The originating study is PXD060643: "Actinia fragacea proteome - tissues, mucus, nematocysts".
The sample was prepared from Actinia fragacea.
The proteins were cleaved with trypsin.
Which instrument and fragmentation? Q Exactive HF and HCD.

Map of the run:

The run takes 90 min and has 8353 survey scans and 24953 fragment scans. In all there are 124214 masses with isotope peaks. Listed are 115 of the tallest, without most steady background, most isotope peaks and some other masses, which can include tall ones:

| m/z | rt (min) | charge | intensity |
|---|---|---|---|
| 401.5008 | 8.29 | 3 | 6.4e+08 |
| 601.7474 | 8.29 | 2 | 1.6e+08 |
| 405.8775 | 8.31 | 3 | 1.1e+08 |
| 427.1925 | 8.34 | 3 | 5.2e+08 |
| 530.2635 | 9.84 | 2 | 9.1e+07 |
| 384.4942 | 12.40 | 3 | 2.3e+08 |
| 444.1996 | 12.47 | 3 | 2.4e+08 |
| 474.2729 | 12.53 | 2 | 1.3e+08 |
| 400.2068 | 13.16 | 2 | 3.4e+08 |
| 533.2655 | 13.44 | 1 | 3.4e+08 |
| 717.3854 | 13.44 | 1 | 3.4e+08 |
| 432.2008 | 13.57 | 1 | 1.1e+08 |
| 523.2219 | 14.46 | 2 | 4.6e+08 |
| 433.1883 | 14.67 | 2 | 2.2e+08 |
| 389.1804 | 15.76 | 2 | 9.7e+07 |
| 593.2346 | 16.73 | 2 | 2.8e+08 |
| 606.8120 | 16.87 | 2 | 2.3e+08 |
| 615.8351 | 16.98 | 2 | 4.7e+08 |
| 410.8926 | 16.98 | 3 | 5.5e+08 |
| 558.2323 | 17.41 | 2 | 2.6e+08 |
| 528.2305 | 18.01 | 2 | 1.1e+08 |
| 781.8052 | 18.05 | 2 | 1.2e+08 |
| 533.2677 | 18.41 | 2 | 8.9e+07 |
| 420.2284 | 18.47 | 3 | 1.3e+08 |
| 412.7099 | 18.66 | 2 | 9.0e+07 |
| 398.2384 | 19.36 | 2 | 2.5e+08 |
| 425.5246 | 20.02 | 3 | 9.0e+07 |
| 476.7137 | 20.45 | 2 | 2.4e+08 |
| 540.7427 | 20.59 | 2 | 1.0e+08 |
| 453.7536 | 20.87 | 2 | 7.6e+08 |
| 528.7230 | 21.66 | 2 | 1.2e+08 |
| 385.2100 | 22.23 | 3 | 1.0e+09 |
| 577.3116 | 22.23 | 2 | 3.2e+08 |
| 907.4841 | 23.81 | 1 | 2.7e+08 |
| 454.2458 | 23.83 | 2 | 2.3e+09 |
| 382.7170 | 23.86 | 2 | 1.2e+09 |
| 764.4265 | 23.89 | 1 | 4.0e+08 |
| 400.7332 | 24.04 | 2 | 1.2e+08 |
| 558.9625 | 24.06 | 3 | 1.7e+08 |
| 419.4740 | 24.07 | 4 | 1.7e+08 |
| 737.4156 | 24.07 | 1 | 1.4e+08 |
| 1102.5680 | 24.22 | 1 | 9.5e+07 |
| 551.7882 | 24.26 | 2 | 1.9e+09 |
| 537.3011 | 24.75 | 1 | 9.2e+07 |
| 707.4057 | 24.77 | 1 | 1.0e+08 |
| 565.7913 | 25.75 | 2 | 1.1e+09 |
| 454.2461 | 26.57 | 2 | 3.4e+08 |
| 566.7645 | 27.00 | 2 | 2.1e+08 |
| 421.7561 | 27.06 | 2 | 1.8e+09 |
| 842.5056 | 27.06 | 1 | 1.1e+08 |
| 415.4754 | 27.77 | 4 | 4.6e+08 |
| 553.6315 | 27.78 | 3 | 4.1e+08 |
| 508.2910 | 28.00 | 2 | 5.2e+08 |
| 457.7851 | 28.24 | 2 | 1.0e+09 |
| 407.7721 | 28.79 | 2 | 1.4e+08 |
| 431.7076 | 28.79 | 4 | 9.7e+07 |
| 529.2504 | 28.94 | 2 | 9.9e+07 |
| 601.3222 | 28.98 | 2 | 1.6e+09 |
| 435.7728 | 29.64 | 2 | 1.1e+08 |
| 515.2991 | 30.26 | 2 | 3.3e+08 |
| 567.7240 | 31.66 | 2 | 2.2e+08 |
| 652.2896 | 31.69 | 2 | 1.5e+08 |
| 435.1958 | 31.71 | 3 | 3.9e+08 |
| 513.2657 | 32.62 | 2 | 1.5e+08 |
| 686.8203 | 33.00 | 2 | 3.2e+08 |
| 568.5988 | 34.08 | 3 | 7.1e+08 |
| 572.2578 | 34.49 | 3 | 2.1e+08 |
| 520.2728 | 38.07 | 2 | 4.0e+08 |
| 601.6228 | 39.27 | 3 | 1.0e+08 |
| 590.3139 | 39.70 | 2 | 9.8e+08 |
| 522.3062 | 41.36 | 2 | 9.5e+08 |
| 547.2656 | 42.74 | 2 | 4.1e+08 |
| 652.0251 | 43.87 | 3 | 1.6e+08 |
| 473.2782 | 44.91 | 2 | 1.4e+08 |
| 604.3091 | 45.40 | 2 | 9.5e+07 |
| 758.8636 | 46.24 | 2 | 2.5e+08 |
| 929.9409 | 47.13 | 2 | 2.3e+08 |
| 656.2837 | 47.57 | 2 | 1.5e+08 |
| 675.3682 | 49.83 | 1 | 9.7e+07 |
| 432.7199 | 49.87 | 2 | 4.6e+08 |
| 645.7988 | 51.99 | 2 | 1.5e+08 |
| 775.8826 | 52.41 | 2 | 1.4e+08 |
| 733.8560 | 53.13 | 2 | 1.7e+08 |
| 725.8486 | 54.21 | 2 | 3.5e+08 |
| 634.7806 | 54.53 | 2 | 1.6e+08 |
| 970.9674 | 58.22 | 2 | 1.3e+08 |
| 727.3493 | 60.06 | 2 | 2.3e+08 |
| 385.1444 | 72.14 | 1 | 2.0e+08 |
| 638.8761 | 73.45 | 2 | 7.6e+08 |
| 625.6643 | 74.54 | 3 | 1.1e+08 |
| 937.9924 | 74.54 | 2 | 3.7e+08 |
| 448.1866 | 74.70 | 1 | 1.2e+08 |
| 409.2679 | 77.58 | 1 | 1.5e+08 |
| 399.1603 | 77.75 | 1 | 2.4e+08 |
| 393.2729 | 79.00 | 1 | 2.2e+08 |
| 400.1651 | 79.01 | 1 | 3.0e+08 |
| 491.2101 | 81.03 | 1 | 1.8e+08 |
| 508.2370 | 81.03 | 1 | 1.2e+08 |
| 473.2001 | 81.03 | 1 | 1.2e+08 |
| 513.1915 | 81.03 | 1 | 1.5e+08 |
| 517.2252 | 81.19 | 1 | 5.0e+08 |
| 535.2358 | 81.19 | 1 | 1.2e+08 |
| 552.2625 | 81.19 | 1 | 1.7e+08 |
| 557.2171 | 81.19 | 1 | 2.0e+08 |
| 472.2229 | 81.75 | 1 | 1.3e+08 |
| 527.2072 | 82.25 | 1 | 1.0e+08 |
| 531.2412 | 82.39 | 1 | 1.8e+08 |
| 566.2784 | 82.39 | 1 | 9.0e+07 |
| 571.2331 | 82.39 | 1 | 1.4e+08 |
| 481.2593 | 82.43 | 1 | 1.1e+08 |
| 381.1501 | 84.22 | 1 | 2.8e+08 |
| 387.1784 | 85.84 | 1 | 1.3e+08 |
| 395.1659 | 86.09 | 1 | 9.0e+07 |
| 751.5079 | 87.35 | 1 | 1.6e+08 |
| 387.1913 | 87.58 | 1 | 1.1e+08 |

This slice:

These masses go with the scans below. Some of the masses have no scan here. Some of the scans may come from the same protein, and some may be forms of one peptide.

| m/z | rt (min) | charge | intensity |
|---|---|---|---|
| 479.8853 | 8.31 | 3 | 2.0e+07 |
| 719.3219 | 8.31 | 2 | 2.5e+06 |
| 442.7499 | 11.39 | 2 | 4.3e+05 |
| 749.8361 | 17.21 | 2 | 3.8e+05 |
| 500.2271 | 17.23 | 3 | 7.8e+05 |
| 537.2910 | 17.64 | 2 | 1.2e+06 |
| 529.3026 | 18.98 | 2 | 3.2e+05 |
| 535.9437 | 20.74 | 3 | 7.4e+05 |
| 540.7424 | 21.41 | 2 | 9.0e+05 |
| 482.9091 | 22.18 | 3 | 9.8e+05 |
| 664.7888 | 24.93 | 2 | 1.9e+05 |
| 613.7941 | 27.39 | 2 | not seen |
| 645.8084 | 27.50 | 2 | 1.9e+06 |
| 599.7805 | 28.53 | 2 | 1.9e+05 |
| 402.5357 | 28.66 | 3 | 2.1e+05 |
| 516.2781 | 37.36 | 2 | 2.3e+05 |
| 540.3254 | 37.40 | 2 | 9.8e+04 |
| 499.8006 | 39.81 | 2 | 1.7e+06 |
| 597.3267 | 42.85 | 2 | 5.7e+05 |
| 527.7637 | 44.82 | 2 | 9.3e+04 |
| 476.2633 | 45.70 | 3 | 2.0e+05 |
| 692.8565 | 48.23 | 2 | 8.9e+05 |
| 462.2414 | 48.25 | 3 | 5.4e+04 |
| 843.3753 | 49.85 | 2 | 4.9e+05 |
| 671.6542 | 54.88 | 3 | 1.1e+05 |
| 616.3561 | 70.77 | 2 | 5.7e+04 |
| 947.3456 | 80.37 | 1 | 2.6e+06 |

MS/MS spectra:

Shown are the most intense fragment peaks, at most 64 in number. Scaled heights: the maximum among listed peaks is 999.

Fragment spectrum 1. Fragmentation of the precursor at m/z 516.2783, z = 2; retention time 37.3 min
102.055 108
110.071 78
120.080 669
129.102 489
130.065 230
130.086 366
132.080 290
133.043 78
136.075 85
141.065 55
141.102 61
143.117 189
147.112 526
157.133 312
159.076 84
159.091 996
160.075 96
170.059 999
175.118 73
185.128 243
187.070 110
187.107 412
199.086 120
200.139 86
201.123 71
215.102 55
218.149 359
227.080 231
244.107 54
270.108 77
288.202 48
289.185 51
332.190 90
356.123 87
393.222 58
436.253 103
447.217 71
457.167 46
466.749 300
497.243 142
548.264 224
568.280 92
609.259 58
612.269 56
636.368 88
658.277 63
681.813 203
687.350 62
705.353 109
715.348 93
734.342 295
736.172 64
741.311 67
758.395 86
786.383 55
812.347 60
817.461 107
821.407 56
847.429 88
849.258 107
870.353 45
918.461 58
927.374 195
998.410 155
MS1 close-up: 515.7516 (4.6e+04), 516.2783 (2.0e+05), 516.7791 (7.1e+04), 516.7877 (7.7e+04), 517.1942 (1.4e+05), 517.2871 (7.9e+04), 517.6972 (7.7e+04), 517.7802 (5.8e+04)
Interpretation: LAIWTDNAK, firm
From: Eukaryotic translation initiation factor 4E-1A-like (LOC116296743, A0A6P8HZ20, Actinia tenebrosa)
Peaks accounted for: y1 at 147.112; y2 at 218.149; y3 at 332.190; y4 at 447.217; y5 at 548.264; y6 at 734.342; y7 at 847.429; y8 at 918.461; b2 at 185.128; y1-H2O at 129.102; y1-NH3 at 130.086; y2-H2O at 200.139; y2-NH3 at 201.123; a2 at 157.133; imm(W) at 159.091

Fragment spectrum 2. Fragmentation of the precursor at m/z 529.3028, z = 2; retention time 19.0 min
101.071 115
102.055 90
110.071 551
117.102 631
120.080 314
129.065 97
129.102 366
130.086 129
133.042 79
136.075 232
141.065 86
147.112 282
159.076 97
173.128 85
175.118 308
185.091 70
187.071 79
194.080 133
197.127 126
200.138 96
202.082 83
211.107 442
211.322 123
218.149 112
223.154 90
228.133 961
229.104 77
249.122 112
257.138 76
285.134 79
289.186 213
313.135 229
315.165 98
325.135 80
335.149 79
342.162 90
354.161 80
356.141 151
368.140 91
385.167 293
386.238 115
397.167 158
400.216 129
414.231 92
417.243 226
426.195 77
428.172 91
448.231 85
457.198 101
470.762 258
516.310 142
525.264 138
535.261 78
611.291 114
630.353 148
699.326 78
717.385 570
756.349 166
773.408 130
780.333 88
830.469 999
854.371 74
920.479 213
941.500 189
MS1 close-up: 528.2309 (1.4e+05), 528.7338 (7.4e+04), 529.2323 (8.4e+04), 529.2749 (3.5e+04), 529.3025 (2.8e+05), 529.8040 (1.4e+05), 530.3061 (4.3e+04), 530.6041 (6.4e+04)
Interpretation: VQLSNVQAAK, firm
From: T-complex protein 1 subunit gamma (LOC116306122, A0A6P8IY04, Actinia tenebrosa)
Peaks accounted for: y1 at 147.112; y2 at 218.149; y3 at 289.186; y4 at 417.243; y5 at 516.310; y6 at 630.353; y7 at 717.385; y8 at 830.469; b2 at 228.133; y1-H2O at 129.102; y1-NH3 at 130.086; y4-NH3 at 400.216; y9-NH3 at 941.500; y9-H2O^2 at 470.762; b2-NH3 at 211.107; b5-NH3 at 525.264; a2 at 200.138; internal SN at 202.082; internal LSN at 315.165; internal LSNV at 414.231; imm(Q) at 101.071

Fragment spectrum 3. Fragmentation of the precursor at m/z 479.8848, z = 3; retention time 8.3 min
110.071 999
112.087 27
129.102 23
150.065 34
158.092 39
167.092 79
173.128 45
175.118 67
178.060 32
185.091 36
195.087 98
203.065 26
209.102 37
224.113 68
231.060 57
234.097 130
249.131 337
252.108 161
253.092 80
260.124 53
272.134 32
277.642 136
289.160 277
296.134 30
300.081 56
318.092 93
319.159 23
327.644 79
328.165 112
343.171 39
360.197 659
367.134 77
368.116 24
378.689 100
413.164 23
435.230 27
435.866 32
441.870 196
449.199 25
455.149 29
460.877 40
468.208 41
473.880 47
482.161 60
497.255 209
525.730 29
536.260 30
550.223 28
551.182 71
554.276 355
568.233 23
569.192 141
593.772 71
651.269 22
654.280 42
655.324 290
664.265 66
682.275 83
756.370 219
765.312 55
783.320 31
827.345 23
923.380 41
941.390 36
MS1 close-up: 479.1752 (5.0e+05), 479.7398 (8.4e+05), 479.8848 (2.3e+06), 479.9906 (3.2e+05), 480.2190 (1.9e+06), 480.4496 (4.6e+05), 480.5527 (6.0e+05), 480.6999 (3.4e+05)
Interpretation: GGHDDSLTTGHAGGR, firm
From: Superoxide dismutase [Cu-Zn] (LOC116305326, A0A6P8IYQ1, Actinia tenebrosa)
Peaks accounted for: y1 at 175.118; y3 at 289.160; y4 at 360.197; y5 at 497.255; y5^2 at 249.131; y6 at 554.276; y6^2 at 277.642; y7 at 655.324; y7^2 at 328.165; y8 at 756.370; y8^2 at 378.689; y9^2 at 435.230; y11^2 at 536.260; y12^2 at 593.772; y13^3 at 441.870; y14^3 at 460.877; b3 at 252.108; b4 at 367.134; b5 at 482.161; b6 at 569.192; b7 at 682.275; b8 at 783.320; b10 at 941.390; y1-NH3 at 158.092; y3-NH3 at 272.134; y4-NH3 at 343.171; y7-H2O^2 at 319.159; b3-H2O at 234.097; b6-H2O at 551.182; b7-H2O at 664.265; b8-H2O at 765.312; b10-H2O at 923.380; a3 at 224.113; a7 at 654.280; precursor-H2O^3 at 473.880; internal GH-CO at 167.092; internal GH at 195.087; internal DS at 203.065; internal HA at 209.102; internal DD at 231.060; internal HD at 253.092; internal TTG at 260.124; internal TGH at 296.134; internal DDS-H2O at 300.081; internal DDS at 318.092; internal HDD at 368.116; internal HDDS at 455.149; imm(H) at 110.071; imm(R-NH3) at 112.087

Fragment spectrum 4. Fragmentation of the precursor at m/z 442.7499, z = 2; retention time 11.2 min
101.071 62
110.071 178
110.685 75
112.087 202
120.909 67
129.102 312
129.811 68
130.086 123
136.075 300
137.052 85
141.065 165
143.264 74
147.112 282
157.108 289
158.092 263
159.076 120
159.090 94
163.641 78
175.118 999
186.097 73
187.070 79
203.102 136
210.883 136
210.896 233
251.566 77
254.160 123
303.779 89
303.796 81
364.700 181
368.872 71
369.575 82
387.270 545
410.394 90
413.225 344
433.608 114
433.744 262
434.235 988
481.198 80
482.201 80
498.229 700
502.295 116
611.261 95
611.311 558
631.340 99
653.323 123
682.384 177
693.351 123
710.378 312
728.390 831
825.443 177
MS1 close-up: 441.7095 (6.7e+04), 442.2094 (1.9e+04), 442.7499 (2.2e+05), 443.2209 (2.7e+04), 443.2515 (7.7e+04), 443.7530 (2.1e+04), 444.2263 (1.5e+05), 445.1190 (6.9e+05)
Interpretation: RPEDIVR, firm
From: Alpha-adducin-like (LOC116296815, A0A6P8HWJ8, Actinia tenebrosa)
Peaks accounted for: y1 at 175.118; y3 at 387.270; y4 at 502.295; y5 at 631.340; y6 at 728.390; y6^2 at 364.700; b2 at 254.160; b4 at 498.229; b5 at 611.311; b6 at 710.378; y1-H2O at 157.108; y1-NH3 at 158.092; b4-NH3 at 481.198; b6-NH3 at 693.351; a6 at 682.384; precursor-H2O^2 at 433.744; precursor-NH3^2 at 434.235; imm(R-NH3) at 112.087

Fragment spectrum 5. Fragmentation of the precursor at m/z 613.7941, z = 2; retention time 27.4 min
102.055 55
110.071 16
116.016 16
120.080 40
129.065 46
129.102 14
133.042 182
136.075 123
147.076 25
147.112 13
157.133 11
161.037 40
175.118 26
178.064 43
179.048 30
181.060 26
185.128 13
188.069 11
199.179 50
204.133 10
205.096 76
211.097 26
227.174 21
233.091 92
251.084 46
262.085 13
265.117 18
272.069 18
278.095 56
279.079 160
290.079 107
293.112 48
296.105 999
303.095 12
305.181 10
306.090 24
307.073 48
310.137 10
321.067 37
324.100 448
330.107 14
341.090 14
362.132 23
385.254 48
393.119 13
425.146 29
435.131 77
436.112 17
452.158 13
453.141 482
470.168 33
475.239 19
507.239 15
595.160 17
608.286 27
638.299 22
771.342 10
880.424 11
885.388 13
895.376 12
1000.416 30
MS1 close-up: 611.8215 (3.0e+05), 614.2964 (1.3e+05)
Interpretation: LLDNYTSDTGK, good
From: Uridylate-specific endoribonuclease (LOC116293595, A0A6P8HW80, Actinia tenebrosa)
Peaks accounted for: y1 at 147.112; y2 at 204.133; y3 at 305.181; y5 at 507.239; y6 at 608.286; y7 at 771.342; y8 at 885.388; y9 at 1000.416; b2 at 227.174; y1-H2O at 129.102; a2 at 199.179; imm(Y) at 136.075

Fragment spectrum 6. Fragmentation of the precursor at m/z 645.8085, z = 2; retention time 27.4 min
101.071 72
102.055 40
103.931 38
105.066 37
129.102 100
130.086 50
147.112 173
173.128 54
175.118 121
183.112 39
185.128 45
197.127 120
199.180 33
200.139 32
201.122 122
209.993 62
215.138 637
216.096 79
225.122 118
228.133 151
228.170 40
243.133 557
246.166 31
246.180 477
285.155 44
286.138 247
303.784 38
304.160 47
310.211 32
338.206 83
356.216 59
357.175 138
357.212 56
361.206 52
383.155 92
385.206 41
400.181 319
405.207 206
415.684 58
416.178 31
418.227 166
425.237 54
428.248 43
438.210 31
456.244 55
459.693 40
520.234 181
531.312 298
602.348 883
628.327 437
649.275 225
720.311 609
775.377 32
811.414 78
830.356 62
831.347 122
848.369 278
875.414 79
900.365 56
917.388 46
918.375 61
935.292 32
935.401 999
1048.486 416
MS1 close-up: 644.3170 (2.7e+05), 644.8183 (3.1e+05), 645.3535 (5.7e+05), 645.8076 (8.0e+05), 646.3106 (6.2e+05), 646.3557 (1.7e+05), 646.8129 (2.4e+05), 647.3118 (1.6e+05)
Interpretation: ELLSQAEDTER, firm
From: Tropomyosin-2-like (LOC116295717, A0A6P8I3W1, Actinia tenebrosa)
Peaks accounted for: y1 at 175.118; y2 at 304.160; y3 at 405.207; y4 at 520.234; y5 at 649.275; y6 at 720.311; y7 at 848.369; y8 at 935.401; y9 at 1048.486; b2 at 243.133; b3 at 356.216; y7-H2O at 830.356; y7-NH3 at 831.347; y7-H2O^2 at 415.684; y7-NH3^2 at 416.178; y8-H2O at 917.388; y8-NH3 at 918.375; y8-NH3^2 at 459.693; b2-H2O at 225.122; b3-H2O at 338.206; b4-H2O at 425.237; a1 at 102.055; a2 at 215.138; internal LS-CO at 173.128; internal LS-H2O at 183.112; internal LS at 201.122; internal SQ at 216.096; imm(Q) at 101.071

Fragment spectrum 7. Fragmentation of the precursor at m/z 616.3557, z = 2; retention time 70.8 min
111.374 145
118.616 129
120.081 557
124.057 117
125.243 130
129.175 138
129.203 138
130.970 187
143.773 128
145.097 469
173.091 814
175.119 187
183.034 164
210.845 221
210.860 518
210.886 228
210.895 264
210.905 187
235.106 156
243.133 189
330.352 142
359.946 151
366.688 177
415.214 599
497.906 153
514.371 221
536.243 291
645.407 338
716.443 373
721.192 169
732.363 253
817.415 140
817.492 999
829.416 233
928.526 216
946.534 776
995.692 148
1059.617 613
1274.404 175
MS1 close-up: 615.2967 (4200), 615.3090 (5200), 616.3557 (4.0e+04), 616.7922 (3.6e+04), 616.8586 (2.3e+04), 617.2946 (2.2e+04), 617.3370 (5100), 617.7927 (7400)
Interpretation: TALETAMLLLR, firm
From: T-complex protein 1 subunit gamma (LOC116306122, A0A6P8IY04, Actinia tenebrosa)
Peaks accounted for: y1 at 175.119; y4 at 514.371; y5 at 645.407; y6 at 716.443; y7 at 817.492; y8 at 946.534; y9 at 1059.617; b2 at 173.091; b4 at 415.214; y8-H2O at 928.526; a2 at 145.097; internal LE at 243.133

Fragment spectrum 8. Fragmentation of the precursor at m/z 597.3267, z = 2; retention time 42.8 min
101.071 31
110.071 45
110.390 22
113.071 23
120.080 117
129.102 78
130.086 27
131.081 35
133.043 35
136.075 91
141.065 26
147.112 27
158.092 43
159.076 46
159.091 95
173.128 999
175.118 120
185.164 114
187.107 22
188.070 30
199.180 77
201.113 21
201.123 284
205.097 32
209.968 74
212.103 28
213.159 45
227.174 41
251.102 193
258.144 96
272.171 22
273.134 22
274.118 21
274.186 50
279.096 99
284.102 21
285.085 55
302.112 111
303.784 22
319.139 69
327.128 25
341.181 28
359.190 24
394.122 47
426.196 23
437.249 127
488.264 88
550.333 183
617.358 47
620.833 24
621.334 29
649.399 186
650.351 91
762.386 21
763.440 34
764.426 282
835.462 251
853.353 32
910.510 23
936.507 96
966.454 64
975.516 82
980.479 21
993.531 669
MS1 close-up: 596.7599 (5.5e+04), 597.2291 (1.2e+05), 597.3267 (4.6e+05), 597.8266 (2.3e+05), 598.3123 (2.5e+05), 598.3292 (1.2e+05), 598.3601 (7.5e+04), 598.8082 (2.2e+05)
Interpretation: SLGTADVIYVR, firm
From: THO complex subunit 4-like (LOC116299518, A0A6P8I7P6, Actinia tenebrosa)
Peaks accounted for: y1 at 175.118; y2 at 274.186; y3 at 437.249; y4 at 550.333; y5 at 649.399; y6 at 764.426; y7 at 835.462; y8 at 936.507; y9 at 993.531; b2 at 201.123; b3 at 258.144; b4 at 359.190; y1-NH3 at 158.092; y9-H2O at 975.516; y9-H2O^2 at 488.264; b4-H2O at 341.181; a2 at 173.128; internal GT-CO at 131.081; internal GT-H2O at 141.065; internal GT at 159.076; internal VI-CO at 185.164; internal VI at 213.159; imm(Y) at 136.075

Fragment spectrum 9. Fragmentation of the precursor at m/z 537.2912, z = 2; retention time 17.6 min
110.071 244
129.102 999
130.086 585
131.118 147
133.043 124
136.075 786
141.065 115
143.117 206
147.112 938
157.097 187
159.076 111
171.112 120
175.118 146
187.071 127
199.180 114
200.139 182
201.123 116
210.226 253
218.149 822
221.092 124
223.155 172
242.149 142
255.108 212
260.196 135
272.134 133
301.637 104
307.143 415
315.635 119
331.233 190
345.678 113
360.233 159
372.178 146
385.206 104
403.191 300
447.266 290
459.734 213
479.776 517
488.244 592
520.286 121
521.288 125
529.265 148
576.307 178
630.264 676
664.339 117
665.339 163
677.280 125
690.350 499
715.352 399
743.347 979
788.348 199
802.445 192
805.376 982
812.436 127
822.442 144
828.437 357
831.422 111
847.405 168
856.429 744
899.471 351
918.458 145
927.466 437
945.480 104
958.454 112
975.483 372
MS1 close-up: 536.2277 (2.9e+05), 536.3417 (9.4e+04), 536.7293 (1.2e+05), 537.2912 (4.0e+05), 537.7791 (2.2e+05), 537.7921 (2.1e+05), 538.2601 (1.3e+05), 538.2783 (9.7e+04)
Interpretation: DRPTC[+57.0215]ILAK, firm
From: transketolase (LOC116305455, A0A6P8IW28, Actinia tenebrosa)
Peaks accounted for: y1 at 147.112; y2 at 218.149; y3 at 331.233; y7 at 802.445; y8^2 at 479.776; b2 at 272.134; b5 at 630.264; b5^2 at 315.635; b6 at 743.347; b6^2 at 372.178; b7 at 856.429; b8 at 927.466; y1-H2O at 129.102; y1-NH3 at 130.086; y2-H2O at 200.139; y2-NH3 at 201.123; b2-NH3 at 255.108; a6 at 715.352; a7 at 828.437; a8 at 899.471; imm(C(cam)) at 133.043

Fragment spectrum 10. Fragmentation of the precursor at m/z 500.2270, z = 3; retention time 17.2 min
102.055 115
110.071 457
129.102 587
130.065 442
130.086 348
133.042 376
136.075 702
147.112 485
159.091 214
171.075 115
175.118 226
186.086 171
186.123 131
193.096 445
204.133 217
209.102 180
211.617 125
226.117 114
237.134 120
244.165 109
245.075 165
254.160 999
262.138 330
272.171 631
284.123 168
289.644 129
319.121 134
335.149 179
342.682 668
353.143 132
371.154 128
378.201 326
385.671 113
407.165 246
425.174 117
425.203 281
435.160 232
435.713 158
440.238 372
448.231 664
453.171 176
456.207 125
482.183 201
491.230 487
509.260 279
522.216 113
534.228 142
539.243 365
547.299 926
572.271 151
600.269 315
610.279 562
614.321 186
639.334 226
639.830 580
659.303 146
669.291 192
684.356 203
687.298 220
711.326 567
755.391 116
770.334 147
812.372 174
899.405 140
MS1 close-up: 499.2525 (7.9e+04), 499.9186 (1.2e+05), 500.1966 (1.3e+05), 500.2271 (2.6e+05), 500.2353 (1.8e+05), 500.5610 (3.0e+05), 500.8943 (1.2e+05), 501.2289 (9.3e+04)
Interpretation: RPWC[+57.0215]STTANYDK, firm
From: Epididymal sperm-binding protein 1-like (LOC116287957, A0A6P8HCV8, Actinia tenebrosa)
Peaks accounted for: y1 at 147.112; y2 at 262.138; y3 at 425.203; y4 at 539.243; y5 at 610.279; y6 at 711.326; y7 at 812.372; y8 at 899.405; b2 at 254.160; b3 at 440.238; b4 at 600.269; b5 at 687.298; y1-H2O at 129.102; y1-NH3 at 130.086; y4-NH3 at 522.216; b2-NH3 at 237.134; b3-H2O^2 at 211.617; b5-H2O at 669.291; b5-H2O^2 at 335.149; b6-H2O at 770.334; b6-H2O^2 at 385.671; a4 at 572.271; a5 at 659.303; imm(C(cam)) at 133.042; imm(Y) at 136.075; imm(W) at 159.091

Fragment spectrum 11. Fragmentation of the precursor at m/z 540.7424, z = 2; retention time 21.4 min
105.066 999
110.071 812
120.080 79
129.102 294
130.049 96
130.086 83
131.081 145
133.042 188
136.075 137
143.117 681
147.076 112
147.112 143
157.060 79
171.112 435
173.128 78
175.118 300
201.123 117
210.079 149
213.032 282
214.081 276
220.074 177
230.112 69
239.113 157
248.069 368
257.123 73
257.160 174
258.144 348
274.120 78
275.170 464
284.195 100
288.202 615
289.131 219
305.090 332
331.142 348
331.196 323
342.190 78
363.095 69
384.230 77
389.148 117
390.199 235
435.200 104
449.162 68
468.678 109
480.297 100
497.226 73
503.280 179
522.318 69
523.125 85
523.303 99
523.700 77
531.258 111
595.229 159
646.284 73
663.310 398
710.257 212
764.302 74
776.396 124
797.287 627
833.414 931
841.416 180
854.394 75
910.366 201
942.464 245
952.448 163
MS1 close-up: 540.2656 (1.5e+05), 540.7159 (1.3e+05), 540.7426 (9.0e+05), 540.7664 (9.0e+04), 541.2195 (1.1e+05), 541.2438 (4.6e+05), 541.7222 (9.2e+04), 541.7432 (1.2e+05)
Interpretation: EKC[+57.0215]EVC[+57.0215]QK, fair
From: Caldesmon-like isoform X1 (LOC116296751, A0A6P8I7L5, Actinia tenebrosa), if the peptide is right
Peaks accounted for: y1 at 147.112; y2 at 275.170; y3 at 435.200; y5 at 663.310; b2 at 258.144; b5 at 646.284; y1-H2O at 129.102; y1-NH3 at 130.086; y2-H2O at 257.160; imm(C(cam)) at 133.042

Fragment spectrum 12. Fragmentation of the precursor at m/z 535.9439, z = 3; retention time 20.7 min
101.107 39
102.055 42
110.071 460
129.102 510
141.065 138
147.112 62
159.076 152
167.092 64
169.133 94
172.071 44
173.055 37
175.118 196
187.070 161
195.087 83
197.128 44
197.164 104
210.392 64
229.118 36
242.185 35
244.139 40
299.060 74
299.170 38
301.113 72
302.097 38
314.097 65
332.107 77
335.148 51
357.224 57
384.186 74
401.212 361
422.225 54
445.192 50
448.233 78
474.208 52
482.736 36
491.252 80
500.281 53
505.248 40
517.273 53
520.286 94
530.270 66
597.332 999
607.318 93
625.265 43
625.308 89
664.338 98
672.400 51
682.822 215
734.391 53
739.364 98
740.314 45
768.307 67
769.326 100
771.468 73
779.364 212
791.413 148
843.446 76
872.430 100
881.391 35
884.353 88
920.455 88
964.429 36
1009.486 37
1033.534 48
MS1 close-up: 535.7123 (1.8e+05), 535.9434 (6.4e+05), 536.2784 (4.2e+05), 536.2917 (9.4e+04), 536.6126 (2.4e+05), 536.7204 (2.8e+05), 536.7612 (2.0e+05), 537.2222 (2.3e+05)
Interpretation: KIDSELEGHPVPER, firm
From: transketolase (LOC116305455, A0A6P8IW28, Actinia tenebrosa)
Peaks accounted for: y1 at 175.118; y3 at 401.212; y4 at 500.281; y5 at 597.332; y5^2 at 299.170; y6 at 734.391; y7 at 791.413; y8 at 920.455; y9 at 1033.534; y9^2 at 517.273; y11^2 at 625.308; y12^2 at 682.822; y13^2 at 739.364; b2 at 242.185; b8 at 872.430; b9 at 1009.486; b9^2 at 505.248; y3-NH3 at 384.186; a1 at 101.107; precursor-NH3^3 at 530.270; internal EG-CO at 159.076; internal GH-CO at 167.092; internal PV-CO at 169.133; internal EG at 187.070; internal GH at 195.087; internal PV at 197.128; internal ID at 229.118; internal DSE-H2O at 314.097; internal DSE at 332.107; internal IDSE at 445.192; imm(E) at 102.055; imm(H) at 110.071

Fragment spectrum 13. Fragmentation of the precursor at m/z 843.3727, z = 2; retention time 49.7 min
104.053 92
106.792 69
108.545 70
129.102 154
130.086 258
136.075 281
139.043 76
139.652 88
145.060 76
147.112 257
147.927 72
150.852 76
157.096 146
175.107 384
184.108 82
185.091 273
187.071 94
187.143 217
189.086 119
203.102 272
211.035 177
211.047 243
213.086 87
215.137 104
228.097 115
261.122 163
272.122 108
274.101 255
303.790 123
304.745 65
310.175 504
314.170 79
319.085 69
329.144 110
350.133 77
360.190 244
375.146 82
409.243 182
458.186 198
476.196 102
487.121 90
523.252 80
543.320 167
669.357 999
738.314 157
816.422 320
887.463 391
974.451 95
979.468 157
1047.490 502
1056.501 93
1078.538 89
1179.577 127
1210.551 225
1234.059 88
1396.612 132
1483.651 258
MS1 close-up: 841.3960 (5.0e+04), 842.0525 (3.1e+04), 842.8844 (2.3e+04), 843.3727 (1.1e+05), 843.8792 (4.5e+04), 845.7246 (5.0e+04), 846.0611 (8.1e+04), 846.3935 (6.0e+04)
Interpretation: TTSGEYC[+57.0215]AFP[+15.9949]FVYK, fair
From: Epididymal sperm-binding protein 1-like (LOC116287957, A0A6P8HCV8, Actinia tenebrosa), if the peptide is right
Peaks accounted for: y1 at 147.112; y2 at 310.175; y3 at 409.243; y5 at 669.357; y6 at 816.422; y7 at 887.463; y8 at 1047.490; y9 at 1210.551; y11 at 1396.612; y12 at 1483.651; b2 at 203.102; b5 at 476.196; y1-H2O at 129.102; y1-NH3 at 130.086; b2-H2O at 185.091; b3-H2O at 272.122; b4-H2O at 329.144; b5-H2O at 458.186; a2 at 175.107; internal SG at 145.060; internal GE at 187.071; internal TS at 189.086; internal FP[+15.9949] at 261.122; internal SGE at 274.101; internal GEY at 350.133; internal P[+15.9949]FV at 360.190; internal P[+15.9949]FVY at 523.252; imm(Y) at 136.075

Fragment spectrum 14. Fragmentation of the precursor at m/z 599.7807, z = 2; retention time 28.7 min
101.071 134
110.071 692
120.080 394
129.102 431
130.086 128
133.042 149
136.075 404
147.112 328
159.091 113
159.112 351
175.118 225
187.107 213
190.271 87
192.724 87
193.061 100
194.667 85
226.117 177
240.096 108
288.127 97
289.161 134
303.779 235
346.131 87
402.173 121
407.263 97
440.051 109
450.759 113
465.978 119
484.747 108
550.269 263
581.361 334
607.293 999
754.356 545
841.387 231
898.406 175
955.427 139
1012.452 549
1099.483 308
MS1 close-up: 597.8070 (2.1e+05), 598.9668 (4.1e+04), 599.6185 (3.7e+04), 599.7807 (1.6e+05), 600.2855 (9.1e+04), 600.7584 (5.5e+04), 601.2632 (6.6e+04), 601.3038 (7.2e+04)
Interpretation: VSGGGSFGGGFGGR, firm
From: THO complex subunit 4-like (LOC116299518, A0A6P8I7P6, Actinia tenebrosa)
Peaks accounted for: y1 at 175.118; y3 at 289.161; y6 at 550.269; y7 at 607.293; y8 at 754.356; y9 at 841.387; y10 at 898.406; y11 at 955.427; y12 at 1012.452; y13 at 1099.483; b2 at 187.107; b3-H2O at 226.117; a2 at 159.112; imm(F) at 120.080

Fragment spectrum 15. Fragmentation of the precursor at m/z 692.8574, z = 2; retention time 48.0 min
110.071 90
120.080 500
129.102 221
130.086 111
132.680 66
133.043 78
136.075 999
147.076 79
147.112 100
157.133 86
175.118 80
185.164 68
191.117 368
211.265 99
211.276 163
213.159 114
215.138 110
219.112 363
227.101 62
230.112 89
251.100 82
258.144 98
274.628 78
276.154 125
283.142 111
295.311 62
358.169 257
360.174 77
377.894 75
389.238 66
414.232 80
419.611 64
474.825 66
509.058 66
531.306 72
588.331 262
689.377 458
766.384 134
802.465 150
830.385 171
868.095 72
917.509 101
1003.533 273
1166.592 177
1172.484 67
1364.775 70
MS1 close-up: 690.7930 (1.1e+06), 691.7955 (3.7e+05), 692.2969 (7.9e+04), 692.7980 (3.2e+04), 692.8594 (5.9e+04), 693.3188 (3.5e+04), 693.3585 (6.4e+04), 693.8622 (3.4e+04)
Interpretation: AFYSNLTGAALEK, firm
From: Calmodulin-like (LOC116300054, A0A6P8IDX1, Actinia tenebrosa)
Peaks accounted for: y1 at 147.112; y2 at 276.154; y3 at 389.238; y5 at 531.306; y6 at 588.331; y7 at 689.377; y8 at 802.465; y10 at 1003.533; y11 at 1166.592; b2 at 219.112; y1-H2O at 129.102; y1-NH3 at 130.086; y2-H2O at 258.144; a2 at 191.117; internal LT at 215.138; internal TGA at 230.112; internal YS at 251.100; imm(F) at 120.080; imm(Y) at 136.075

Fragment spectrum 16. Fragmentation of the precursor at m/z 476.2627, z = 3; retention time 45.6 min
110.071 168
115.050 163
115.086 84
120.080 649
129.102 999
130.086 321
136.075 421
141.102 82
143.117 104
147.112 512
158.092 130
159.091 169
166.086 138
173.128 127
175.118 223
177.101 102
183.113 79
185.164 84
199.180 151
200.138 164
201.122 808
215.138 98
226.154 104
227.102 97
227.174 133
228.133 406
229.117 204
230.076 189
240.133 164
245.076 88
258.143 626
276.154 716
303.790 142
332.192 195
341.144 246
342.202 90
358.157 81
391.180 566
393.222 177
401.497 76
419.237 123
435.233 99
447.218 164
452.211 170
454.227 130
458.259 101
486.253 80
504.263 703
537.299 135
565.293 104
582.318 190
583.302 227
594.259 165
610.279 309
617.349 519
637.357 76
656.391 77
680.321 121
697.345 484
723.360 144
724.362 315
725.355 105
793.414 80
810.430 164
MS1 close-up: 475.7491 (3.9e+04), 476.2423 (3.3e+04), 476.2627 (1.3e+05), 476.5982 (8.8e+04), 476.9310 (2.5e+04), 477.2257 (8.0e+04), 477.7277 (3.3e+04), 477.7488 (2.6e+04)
Interpretation: DLKPENLLIDEK, good
From: cAMP-dependent protein kinase (LOC116293512, A0A6P8HVZ2, Actinia tenebrosa)
Peaks accounted for: y1 at 147.112; y2 at 276.154; y3 at 391.180; y4 at 504.263; y5 at 617.349; b2 at 229.117; b5 at 583.302; b6 at 697.345; b7 at 810.430; y1-H2O at 129.102; y1-NH3 at 130.086; y2-H2O at 258.143; y4-H2O at 486.253; b5-H2O at 565.293; b6-NH3 at 680.321; a2 at 201.122; internal LL-CO at 199.180; internal NL-CO at 200.138; internal KP at 226.154; internal PE at 227.102; internal LL at 227.174; internal NL at 228.133; internal DE at 245.076; internal PEN at 341.144; internal LID at 342.202; internal IDE at 358.157; internal PENL at 454.227

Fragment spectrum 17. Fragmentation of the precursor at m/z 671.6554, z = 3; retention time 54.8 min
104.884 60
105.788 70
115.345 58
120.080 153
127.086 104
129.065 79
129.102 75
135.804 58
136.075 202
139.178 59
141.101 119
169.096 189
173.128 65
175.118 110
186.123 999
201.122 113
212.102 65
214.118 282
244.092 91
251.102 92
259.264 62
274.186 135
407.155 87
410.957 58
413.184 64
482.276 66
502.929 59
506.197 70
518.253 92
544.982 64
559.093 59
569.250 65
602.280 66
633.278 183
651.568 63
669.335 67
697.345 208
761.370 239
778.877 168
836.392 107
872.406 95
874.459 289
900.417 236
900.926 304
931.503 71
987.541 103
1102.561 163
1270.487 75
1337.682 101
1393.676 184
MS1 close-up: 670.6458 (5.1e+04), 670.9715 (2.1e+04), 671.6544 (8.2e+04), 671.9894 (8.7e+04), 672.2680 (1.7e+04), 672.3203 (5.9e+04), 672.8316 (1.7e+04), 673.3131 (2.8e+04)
Interpretation: NVGADYGSFDILKDDEVR, firm
From: Glutaredoxin-3-like (LOC116308978, A0A6P8JCN5, Actinia tenebrosa)
Peaks accounted for: y1 at 175.118; y2 at 274.186; y4 at 518.253; y5 at 633.278; y6 at 761.370; y7 at 874.459; y8 at 987.541; y9 at 1102.561; y12 at 1393.676; y12^2 at 697.345; y13^2 at 778.877; y14^2 at 836.392; y16^2 at 900.417; b2 at 214.118; a2 at 186.123; internal GA at 129.065; internal GAD at 244.092; internal GADY at 407.155; imm(F) at 120.080; imm(Y) at 136.075; y16^2+i at 900.926

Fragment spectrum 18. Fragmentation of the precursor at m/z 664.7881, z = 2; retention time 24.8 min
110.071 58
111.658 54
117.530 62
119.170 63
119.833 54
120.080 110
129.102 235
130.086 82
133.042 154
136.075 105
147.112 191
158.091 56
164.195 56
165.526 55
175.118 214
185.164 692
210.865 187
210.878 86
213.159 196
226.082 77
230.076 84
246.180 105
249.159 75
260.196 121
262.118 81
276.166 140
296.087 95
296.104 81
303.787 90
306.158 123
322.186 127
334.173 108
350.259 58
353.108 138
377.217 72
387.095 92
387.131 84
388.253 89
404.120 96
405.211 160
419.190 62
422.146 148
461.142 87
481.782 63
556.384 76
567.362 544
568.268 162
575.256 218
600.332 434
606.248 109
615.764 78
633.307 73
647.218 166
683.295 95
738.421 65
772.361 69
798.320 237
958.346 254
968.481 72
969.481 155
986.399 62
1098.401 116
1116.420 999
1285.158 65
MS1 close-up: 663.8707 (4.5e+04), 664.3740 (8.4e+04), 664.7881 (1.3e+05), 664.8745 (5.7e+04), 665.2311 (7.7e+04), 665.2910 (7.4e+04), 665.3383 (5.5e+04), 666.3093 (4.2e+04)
Interpretation: no reliable match

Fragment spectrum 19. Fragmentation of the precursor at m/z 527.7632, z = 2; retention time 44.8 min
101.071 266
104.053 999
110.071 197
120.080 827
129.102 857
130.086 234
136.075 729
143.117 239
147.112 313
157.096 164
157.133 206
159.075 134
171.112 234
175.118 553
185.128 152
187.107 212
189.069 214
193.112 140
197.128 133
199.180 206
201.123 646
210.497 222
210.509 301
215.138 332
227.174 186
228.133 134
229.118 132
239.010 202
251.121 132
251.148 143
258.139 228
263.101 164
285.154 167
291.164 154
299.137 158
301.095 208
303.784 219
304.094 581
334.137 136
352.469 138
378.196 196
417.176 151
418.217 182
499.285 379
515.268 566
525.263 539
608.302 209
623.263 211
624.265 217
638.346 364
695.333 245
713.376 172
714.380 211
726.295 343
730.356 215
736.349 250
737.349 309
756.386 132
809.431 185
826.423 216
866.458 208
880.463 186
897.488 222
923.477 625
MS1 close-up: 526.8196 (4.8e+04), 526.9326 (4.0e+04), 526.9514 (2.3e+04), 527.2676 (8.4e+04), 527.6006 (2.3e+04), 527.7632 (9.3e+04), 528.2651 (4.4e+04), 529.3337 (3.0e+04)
Interpretation: MGDLLFSSGK, firm
From: Eukaryotic translation initiation factor 3 subunit I (LOC116295922, A0A6P8I4L7, Actinia tenebrosa)
Peaks accounted for: y1 at 147.112; y3 at 291.164; y4 at 378.196; y5 at 525.263; y6 at 638.346; y8 at 866.458; y9 at 923.477; b2 at 189.069; b3 at 304.094; b4 at 417.176; y1-H2O at 129.102; y1-NH3 at 130.086; y2-NH3 at 187.107; imm(M) at 104.053; imm(F) at 120.080

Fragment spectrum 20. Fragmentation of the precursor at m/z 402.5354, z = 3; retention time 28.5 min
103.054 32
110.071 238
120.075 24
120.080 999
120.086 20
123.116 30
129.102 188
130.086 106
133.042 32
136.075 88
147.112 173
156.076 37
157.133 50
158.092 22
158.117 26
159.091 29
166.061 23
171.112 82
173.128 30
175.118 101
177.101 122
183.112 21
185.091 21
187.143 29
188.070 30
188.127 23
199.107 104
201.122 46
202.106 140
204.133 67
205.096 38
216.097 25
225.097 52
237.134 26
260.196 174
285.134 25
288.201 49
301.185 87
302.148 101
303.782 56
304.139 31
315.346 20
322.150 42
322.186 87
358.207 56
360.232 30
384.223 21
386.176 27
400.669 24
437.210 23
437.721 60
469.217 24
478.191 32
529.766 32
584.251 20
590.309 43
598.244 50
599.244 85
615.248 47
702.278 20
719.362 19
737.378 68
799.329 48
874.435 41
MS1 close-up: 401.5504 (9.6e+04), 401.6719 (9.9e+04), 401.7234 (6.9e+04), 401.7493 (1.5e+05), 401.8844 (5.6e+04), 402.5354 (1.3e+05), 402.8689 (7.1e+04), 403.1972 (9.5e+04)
Interpretation: FPSHFTNDLK, firm
From: cAMP-dependent protein kinase (LOC116293512, A0A6P8HVZ2, Actinia tenebrosa)
Peaks accounted for: y1 at 147.112; y2 at 260.196; y5 at 590.309; y6 at 737.378; y7 at 874.435; y7^2 at 437.721; y9^2 at 529.766; b4 at 469.217; y1-H2O at 129.102; y1-NH3 at 130.086; y6-H2O at 719.362; internal PS at 185.091; internal TN at 216.097; internal SH at 225.097; internal HF at 285.134; internal PSH-H2O at 304.139; internal PSH at 322.150; internal FTND at 478.191; imm(H) at 110.071; imm(F) at 120.080

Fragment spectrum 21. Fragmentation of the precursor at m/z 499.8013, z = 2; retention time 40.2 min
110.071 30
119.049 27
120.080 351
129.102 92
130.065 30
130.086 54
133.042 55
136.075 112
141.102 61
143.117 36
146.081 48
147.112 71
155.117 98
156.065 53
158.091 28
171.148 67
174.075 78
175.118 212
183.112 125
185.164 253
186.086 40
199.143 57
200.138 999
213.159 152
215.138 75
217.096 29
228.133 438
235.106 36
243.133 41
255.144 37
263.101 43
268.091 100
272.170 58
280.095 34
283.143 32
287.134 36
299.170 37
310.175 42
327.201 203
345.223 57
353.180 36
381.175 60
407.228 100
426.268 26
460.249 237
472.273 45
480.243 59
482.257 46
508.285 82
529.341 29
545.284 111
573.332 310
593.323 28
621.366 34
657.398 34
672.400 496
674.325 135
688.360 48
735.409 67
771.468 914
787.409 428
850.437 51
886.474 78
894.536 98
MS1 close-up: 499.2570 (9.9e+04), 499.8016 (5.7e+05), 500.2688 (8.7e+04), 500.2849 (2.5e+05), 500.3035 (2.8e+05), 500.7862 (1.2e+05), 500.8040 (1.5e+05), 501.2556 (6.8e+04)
Interpretation: NIVVLGVER, firm
From: Proteasome subunit alpha type (LOC116288513, A0A6P8HEY4, Actinia tenebrosa)
Peaks accounted for: y1 at 175.118; y4 at 460.249; y5 at 573.332; y6 at 672.400; y7 at 771.468; b2 at 228.133; b3 at 327.201; b4 at 426.268; y1-NH3 at 158.091; y2-NH3 at 287.134; b3-NH3 at 310.175; a2 at 200.138; internal VV-CO at 171.148; internal IV-CO at 185.164; internal VV at 199.143; internal IV at 213.159
Apparently also in the isolation window: FDNLYGIR (2+), giving b2 at 263.101; y3 at 345.223; y4 at 508.285; y5 at 621.366; y6 at 735.409; y7 at 850.437

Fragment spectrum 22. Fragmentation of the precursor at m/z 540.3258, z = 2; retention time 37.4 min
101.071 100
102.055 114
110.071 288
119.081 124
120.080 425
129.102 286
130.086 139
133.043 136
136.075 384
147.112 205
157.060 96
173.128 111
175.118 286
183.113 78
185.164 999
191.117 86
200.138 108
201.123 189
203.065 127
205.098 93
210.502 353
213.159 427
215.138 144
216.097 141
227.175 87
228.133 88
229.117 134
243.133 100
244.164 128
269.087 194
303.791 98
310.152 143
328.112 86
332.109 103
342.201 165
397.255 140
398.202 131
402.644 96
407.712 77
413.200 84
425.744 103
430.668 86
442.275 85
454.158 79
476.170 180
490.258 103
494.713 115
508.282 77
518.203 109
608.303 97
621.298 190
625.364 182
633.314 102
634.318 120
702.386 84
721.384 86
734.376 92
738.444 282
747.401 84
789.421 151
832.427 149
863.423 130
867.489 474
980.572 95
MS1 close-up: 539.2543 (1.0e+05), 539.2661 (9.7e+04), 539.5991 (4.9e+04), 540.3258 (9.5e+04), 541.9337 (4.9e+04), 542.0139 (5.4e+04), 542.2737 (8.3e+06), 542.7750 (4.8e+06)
Interpretation: VLEIVEHLK, firm
From: Uncharacterized protein LOC116301762 (LOC116301762, A0A6P8IJX0, Actinia tenebrosa)
Peaks accounted for: y1 at 147.112; y3 at 397.255; y5 at 625.364; y6 at 738.444; y7 at 867.489; y8 at 980.572; b2 at 213.159; b3 at 342.201; y1-H2O at 129.102; y1-NH3 at 130.086; y4-H2O at 508.282; a2 at 185.164; imm(E) at 102.055; imm(H) at 110.071

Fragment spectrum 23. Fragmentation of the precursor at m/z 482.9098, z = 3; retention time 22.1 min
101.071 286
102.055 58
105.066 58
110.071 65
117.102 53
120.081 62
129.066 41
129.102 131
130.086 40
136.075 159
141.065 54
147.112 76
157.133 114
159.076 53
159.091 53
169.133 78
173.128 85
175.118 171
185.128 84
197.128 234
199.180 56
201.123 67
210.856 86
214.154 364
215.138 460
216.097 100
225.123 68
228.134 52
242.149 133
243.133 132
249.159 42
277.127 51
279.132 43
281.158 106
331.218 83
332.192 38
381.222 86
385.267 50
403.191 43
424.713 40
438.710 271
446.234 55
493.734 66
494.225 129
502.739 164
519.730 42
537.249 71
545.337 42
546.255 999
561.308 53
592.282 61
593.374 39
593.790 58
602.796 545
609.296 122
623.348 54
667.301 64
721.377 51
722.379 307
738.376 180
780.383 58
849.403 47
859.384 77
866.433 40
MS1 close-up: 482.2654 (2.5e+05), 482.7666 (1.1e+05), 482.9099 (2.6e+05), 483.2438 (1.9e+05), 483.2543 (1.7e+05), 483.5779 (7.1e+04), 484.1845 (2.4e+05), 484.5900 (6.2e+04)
Against scan 6, the neutral mass is about 156.11 Da heavier. Recurring here: that scan's b2 and y1. Shifted by that mass: that scan's y3 to 561.308 (y4 here).
Interpretation: ELLSQAEDTERR, firm
From: Tropomyosin-2-like (LOC116295717, A0A6P8I3W1, Actinia tenebrosa)
Peaks accounted for: y1 at 175.118; y2 at 331.218; y4 at 561.308; y4^2 at 281.158; y6^2 at 403.191; y7^2 at 438.710; y8^2 at 502.739; y9^2 at 546.255; y10^2 at 602.796; b2 at 243.133; y7-NH3 at 859.384; y8-H2O^2 at 493.734; y8-NH3^2 at 494.225; y9-H2O^2 at 537.249; y10-H2O^2 at 593.790; b2-H2O at 225.123; a1 at 102.055; a2 at 215.138; internal LS-CO at 173.128; internal LS at 201.123; internal SQ at 216.097; imm(Q) at 101.071

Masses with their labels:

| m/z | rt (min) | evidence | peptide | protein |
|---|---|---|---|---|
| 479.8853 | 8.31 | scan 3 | GGHDDSLTTGHAGGR | Superoxide dismutase [Cu-Zn] (A0A6P8IYQ1) |
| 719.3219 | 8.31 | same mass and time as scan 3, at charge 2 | GGHDDSLTTGHAGGR | Superoxide dismutase [Cu-Zn] (A0A6P8IYQ1) |
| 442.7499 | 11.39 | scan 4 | RPEDIVR | Alpha-adducin-like (A0A6P8HWJ8) |
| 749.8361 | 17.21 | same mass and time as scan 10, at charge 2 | RPWC[+57.0215]STTANYDK | Epididymal sperm-binding protein 1-like (A0A6P8HCV8) |
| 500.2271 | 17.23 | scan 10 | RPWC[+57.0215]STTANYDK | Epididymal sperm-binding protein 1-like (A0A6P8HCV8) |
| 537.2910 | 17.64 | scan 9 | DRPTC[+57.0215]ILAK | transketolase (A0A6P8IW28) |
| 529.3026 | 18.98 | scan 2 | VQLSNVQAAK | T-complex protein 1 subunit gamma (A0A6P8IY04) |
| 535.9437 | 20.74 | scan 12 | KIDSELEGHPVPER | transketolase (A0A6P8IW28) |
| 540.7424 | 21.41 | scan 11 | EKC[+57.0215]EVC[+57.0215]QK (uncertain) | Caldesmon-like isoform X1 (A0A6P8I7L5), if the peptide is right |
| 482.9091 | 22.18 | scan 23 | ELLSQAEDTERR | Tropomyosin-2-like (A0A6P8I3W1) |
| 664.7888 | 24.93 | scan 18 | unassigned | - |
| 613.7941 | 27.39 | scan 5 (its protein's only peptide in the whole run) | LLDNYTSDTGK | Uridylate-specific endoribonuclease (A0A6P8HW80) (rests on one peptide) |
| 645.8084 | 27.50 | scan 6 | ELLSQAEDTER | Tropomyosin-2-like (A0A6P8I3W1) |
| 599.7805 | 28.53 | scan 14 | VSGGGSFGGGFGGR | THO complex subunit 4-like (A0A6P8I7P6) |
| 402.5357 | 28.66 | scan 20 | FPSHFTNDLK | cAMP-dependent protein kinase (A0A6P8HVZ2) |
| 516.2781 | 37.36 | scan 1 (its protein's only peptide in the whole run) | LAIWTDNAK | Eukaryotic translation initiation factor 4E-1A-like (A0A6P8HZ20) (rests on one peptide) |
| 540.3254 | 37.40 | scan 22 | VLEIVEHLK | Uncharacterized protein LOC116301762 (A0A6P8IJX0) |
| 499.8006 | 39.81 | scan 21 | NIVVLGVER | Proteasome subunit alpha type (A0A6P8HEY4) |
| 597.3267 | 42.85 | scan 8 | SLGTADVIYVR | THO complex subunit 4-like (A0A6P8I7P6) |
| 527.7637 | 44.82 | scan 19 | MGDLLFSSGK | Eukaryotic translation initiation factor 3 subunit I (A0A6P8I4L7) |
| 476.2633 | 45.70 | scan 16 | DLKPENLLIDEK | cAMP-dependent protein kinase (A0A6P8HVZ2) |
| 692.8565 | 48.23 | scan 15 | AFYSNLTGAALEK | Calmodulin-like (A0A6P8IDX1) |
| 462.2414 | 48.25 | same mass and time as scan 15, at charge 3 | AFYSNLTGAALEK | Calmodulin-like (A0A6P8IDX1) |
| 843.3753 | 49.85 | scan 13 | TTSGEYC[+57.0215]AFP[+15.9949]FVYK (uncertain) | Epididymal sperm-binding protein 1-like (A0A6P8HCV8), if the peptide is right |
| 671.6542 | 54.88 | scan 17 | NVGADYGSFDILKDDEVR | Glutaredoxin-3-like (A0A6P8JCN5) |
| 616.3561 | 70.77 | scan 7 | TALETAMLLLR | T-complex protein 1 subunit gamma (A0A6P8IY04) |
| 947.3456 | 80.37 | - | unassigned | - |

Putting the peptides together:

- Scans 2 and 7: 2 peptides of T-complex protein 1 subunit gamma (LOC116306122, A0A6P8IY04, Actinia tenebrosa). These scans cover residues 18-27 and 505-515 of its 541 residues.
- Scans 6 and 23: 2 peptides of Tropomyosin-2-like (LOC116295717, A0A6P8I3W1, Actinia tenebrosa). These scans cover residues 200-211 of its 252 residues.
- Scans 8 and 14: 2 peptides of THO complex subunit 4-like (LOC116299518, A0A6P8I7P6, Actinia tenebrosa). These scans cover residues 134-144 and 177-190 of its 255 residues.
- Scans 9 and 12: 2 peptides of transketolase (LOC116305455, A0A6P8IW28, Actinia tenebrosa). These scans cover residues 102-115 and 237-245 of its 625 residues.
- Scans 16 and 20: 2 peptides of cAMP-dependent protein kinase (LOC116293512, A0A6P8HVZ2, Actinia tenebrosa). These scans cover residues 166-177 and 257-266 of its 350 residues.